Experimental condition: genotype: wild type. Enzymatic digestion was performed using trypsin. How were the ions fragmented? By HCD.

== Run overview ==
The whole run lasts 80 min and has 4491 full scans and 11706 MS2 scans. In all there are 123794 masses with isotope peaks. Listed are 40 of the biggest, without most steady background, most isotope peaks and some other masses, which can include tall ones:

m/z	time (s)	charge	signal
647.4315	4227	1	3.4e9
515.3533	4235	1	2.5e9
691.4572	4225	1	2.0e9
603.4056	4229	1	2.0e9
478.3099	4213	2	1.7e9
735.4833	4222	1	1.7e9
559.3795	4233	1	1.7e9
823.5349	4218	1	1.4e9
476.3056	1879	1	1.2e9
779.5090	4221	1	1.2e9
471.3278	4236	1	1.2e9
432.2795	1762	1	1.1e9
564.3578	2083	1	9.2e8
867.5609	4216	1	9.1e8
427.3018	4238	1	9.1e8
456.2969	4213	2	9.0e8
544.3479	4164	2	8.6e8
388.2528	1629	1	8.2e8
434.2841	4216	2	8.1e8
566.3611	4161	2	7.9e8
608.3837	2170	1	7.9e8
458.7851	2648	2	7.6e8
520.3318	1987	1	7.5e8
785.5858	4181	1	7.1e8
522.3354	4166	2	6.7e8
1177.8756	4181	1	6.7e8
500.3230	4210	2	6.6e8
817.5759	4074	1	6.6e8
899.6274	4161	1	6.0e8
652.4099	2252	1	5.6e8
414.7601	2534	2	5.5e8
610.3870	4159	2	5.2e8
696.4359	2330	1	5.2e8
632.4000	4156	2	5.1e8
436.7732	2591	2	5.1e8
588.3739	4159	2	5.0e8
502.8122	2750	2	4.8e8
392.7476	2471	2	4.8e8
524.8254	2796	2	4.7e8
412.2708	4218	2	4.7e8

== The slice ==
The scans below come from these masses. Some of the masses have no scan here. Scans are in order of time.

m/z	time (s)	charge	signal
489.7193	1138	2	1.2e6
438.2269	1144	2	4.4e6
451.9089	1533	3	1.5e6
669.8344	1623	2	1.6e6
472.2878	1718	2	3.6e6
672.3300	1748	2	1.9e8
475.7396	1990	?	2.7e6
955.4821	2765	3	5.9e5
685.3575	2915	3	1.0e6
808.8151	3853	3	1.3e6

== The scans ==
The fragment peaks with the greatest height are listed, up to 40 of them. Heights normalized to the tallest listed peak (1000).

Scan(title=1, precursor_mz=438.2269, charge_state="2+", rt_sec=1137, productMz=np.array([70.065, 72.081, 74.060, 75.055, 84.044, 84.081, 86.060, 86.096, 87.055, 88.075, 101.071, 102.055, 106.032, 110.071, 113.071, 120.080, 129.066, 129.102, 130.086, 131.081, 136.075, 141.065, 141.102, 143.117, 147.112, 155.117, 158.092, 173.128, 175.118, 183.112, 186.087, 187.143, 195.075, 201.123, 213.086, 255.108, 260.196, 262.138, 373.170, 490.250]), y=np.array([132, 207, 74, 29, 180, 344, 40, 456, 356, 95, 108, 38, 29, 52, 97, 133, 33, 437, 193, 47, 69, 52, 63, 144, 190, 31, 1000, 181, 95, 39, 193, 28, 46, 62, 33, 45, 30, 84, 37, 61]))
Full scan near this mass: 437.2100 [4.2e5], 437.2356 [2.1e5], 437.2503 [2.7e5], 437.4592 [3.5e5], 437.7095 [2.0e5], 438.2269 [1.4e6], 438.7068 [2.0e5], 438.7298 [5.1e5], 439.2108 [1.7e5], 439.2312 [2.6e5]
Top candidate: (cam)-GASIVEDK
Confidence in the match: 55%
Lower-ranked matches: something else - 45%
Interpreted peaks: 158.092 = a2 | 86.096 = immonium L/I | 129.102 = y1-H2O | 87.055 = a1 | 84.081 = immonium K-NH3 | 72.081 = immonium V | 186.087 = b2 | 130.086 = y1-NH3 | 147.112 = y1 | 173.128 = internal-SI-CO | 84.044 = immonium E-H2O | 262.138 = y2 | 201.123 = internal-SI | 490.250 = y4 | 255.108 = b3-H2O | 183.112 = internal-SI-H2O | 102.055 = immonium E | 373.170 = y3-H2O

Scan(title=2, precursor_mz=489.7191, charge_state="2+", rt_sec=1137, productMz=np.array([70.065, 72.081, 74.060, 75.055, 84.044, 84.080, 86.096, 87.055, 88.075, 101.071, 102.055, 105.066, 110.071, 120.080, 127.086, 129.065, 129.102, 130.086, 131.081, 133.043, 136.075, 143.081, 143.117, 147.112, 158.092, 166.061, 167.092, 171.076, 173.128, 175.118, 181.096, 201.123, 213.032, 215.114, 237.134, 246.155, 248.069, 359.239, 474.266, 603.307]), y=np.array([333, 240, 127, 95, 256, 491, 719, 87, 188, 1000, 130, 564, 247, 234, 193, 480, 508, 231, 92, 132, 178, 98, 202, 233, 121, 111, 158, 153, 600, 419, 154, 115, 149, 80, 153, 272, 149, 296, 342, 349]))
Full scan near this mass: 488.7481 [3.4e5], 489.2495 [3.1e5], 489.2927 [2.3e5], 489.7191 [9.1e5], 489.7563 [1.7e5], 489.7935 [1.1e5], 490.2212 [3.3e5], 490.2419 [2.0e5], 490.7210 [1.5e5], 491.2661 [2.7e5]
Top candidate: GASC(cam)EDIAR
Confidence in the match: 99%
Interpreted peaks: 101.071 = a2 | 86.096 = immonium L/I | 129.065 = b2 | 175.118 = y1 | 603.307 = y5 | 474.266 = y4 | 359.239 = y3 | 246.155 = y2 | 84.044 = immonium E-H2O | 133.043 = immonium C(cam) | 102.055 = immonium E | 158.092 = y1-NH3

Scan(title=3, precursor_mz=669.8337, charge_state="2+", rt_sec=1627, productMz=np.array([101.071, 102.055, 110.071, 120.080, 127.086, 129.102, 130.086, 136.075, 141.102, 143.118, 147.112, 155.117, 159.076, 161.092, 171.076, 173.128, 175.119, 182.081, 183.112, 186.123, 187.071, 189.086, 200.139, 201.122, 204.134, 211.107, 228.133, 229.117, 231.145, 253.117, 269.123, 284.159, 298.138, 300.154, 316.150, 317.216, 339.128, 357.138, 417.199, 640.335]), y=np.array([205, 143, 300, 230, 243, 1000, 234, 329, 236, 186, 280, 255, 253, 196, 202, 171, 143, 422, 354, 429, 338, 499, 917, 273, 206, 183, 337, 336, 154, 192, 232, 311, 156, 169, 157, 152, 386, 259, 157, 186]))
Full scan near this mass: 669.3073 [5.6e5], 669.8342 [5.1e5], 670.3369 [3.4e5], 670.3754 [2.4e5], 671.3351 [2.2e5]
Top candidate: NLEDVQAHDLGK
Confidence in the match: 70%
Lower-ranked matches: something else - 30%
Interpreted peaks: 129.102 = y1-H2O | 200.139 = a2 | 186.123 = y2-H2O | 228.133 = b2 | 110.071 = immonium H | 147.112 = y1 | 130.086 = y1-NH3 | 204.134 = y2 | 101.071 = immonium Q | 640.335 = y6 | 211.107 = b2-NH3 | 317.216 = y3 | 102.055 = immonium E

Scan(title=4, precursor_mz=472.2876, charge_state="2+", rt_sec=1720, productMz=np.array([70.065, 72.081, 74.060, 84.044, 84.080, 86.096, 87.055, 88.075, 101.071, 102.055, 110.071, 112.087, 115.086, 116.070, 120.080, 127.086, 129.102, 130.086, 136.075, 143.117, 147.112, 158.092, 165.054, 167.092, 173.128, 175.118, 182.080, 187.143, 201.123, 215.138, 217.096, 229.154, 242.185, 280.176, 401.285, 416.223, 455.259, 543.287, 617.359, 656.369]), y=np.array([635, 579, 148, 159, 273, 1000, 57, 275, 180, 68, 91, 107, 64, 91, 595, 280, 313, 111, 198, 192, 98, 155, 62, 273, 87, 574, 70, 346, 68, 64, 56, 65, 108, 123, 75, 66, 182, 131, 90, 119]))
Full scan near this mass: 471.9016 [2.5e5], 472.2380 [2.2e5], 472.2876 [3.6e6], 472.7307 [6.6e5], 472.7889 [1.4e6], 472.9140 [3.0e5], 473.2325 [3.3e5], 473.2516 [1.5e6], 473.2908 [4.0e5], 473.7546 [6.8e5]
Top candidate: (cam)-RLSELLR
Confidence in the match: 30%
Lower-ranked matches: something else - 70%
Interpreted peaks: 86.096 = immonium L/I | 175.118 = y1 | 84.044 = immonium E-H2O | 158.092 = y1-NH3 | 543.287 = b4 | 656.369 = b5 | 112.087 = immonium R-NH3 | 617.359 = y5 | 401.285 = y3 | 102.055 = immonium E

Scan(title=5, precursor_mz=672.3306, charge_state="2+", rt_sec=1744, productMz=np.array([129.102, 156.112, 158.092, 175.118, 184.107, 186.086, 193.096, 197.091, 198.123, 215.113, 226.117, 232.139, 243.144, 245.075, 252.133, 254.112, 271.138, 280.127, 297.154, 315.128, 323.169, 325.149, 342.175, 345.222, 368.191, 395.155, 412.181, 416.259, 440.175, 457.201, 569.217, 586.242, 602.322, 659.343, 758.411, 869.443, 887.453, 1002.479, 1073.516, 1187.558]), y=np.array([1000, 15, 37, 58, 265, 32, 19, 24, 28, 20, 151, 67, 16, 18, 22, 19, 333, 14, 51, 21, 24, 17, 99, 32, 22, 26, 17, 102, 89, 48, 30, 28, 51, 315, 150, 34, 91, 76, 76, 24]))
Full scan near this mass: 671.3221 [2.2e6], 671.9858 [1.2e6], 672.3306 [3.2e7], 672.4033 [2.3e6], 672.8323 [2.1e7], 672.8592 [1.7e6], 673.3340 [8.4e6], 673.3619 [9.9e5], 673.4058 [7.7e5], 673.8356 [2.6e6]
Top candidate: (cam)-VNADEVGGEALGR
Confidence in the match: 75%
Lower-ranked matches: something else - 25%
Interpreted peaks: 129.102 = a1 | 271.138 = b2 | 659.343 = y7 | 758.411 = y8 | 416.259 = y4 | 342.175 = b3 | 887.453 = y9 | 440.175 = b4-NH3 | 1073.516 = y11 | 1002.479 = y10 | 232.139 = y2 | 175.118 = y1 | 602.322 = y6 | 457.201 = b4 | 158.092 = y1-NH3 | 869.443 = y9-H2O | 186.086 = internal-NA | 345.222 = y3 | 569.217 = b5-NH3 | 586.242 = b5 | 1187.558 = y12 | 315.128 = internal-GGEA | 215.113 = y2-NH3 | 254.112 = b2-NH3 | 245.075 = internal-DE | 325.149 = b3-NH3 | 243.144 = a2

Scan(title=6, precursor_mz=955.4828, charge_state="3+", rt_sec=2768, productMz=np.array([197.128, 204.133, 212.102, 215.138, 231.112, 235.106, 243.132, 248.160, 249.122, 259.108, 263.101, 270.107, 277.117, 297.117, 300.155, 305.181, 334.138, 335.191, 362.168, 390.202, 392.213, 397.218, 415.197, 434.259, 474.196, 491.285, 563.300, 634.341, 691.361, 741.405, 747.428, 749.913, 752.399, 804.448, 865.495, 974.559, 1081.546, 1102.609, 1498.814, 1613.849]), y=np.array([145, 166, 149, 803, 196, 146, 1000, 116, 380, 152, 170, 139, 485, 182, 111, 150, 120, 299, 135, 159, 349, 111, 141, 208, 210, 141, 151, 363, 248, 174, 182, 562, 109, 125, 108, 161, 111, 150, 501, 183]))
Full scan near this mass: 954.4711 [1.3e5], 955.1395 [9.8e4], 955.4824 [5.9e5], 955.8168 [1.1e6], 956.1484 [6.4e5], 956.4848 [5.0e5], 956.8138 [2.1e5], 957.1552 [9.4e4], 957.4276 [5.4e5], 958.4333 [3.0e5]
Top candidate: IEFEGQSVDFVDPNK(cam)QNLIAEVSTK
Confidence in the match: 70%
Lower-ranked matches: something else - 30%
Interpreted peaks: 243.132 = b2 | 215.138 = a2 | 749.913 = y13++ | 1498.814 = y13 | 277.117 = internal-EF | 249.122 = internal-EF-CO | 634.341 = y6 | 335.191 = y3 | 434.259 = y4 | 1613.849 = y14 | 747.428 = y7 | 741.405 = y13-NH3++ | 263.101 = internal-DF | 974.559 = y9 | 390.202 = b3 | 259.108 = internal-EF-H2O | 563.300 = y5 | 1102.609 = y10 | 212.102 = internal-PN | 235.106 = internal-DF-CO | 362.168 = internal-VDF | 334.138 = internal-FEG | 248.160 = y2 | 300.155 = internal-AEV | 397.218 = internal-PNK(cam) | 752.399 = internal-PNK(cam)QNL

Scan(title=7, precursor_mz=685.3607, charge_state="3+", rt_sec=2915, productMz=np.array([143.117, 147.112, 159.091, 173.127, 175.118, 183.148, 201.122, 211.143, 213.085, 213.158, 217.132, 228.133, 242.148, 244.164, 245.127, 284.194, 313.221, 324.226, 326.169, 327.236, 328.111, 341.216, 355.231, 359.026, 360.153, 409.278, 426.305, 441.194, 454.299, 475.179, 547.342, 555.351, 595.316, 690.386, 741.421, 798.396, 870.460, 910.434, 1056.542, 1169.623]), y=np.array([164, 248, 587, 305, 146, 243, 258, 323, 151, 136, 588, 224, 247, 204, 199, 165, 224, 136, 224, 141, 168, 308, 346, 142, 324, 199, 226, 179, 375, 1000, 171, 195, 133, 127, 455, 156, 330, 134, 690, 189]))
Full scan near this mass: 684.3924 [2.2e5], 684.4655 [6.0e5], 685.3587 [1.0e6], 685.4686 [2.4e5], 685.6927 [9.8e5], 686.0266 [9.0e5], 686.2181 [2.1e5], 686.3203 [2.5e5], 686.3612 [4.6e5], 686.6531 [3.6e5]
Top candidate: ISPFDDPLIWEGHTSLVK
Confidence in the match: 90%
Interpreted peaks: 475.179 = internal-PFDD | 1056.542 = y9 | 159.091 = immonium W | 741.421 = y7 | 870.460 = y8 | 360.153 = internal-PFD | 173.127 = a2 | 201.122 = b2 | 147.112 = y1 | 326.169 = internal-DPL | 1169.623 = y10 | 441.194 = internal-DDPL | 547.342 = y5 | 328.111 = internal-DDP | 324.226 = internal-PLI | 690.386 = y12++

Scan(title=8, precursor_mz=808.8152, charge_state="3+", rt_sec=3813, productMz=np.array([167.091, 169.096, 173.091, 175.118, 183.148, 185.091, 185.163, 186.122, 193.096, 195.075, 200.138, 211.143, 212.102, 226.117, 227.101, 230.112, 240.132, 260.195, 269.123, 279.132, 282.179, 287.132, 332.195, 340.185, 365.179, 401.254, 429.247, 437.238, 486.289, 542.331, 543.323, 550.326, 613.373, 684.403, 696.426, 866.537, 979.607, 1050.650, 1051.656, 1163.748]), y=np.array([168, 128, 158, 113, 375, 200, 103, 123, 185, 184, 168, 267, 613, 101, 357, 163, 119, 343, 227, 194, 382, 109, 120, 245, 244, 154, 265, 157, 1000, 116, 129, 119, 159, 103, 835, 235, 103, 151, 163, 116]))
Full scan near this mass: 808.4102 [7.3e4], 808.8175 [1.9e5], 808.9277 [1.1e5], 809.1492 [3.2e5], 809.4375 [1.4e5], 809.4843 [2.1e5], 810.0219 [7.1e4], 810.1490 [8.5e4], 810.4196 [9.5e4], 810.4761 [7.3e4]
Top candidate: QVLSSLLSGALAGALAKTAVAPLDR isolated at M+2
Confidence in the match: 30%
Lower-ranked matches: something else - 70%
Interpreted peaks: 200.138 = a2 | 613.373 = y12++ | 175.118 = y1

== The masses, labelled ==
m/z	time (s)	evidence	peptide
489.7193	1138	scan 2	GASC(cam)EDIAR
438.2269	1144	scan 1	(cam)-GASIVEDK (uncertain)
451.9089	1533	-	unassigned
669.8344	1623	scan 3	NLEDVQAHDLGK (uncertain)
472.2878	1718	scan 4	(cam)-RLSELLR (only a guess)
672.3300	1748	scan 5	(cam)-VNADEVGGEALGR (uncertain)
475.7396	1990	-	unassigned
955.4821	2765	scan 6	IEFEGQSVDFVDPNK(cam)QNLIAEVSTK (uncertain)
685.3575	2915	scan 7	ISPFDDPLIWEGHTSLVK
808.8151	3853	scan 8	QVLSSLLSGALAGALAKTAVAPLDR isolated at M+2 (only a guess)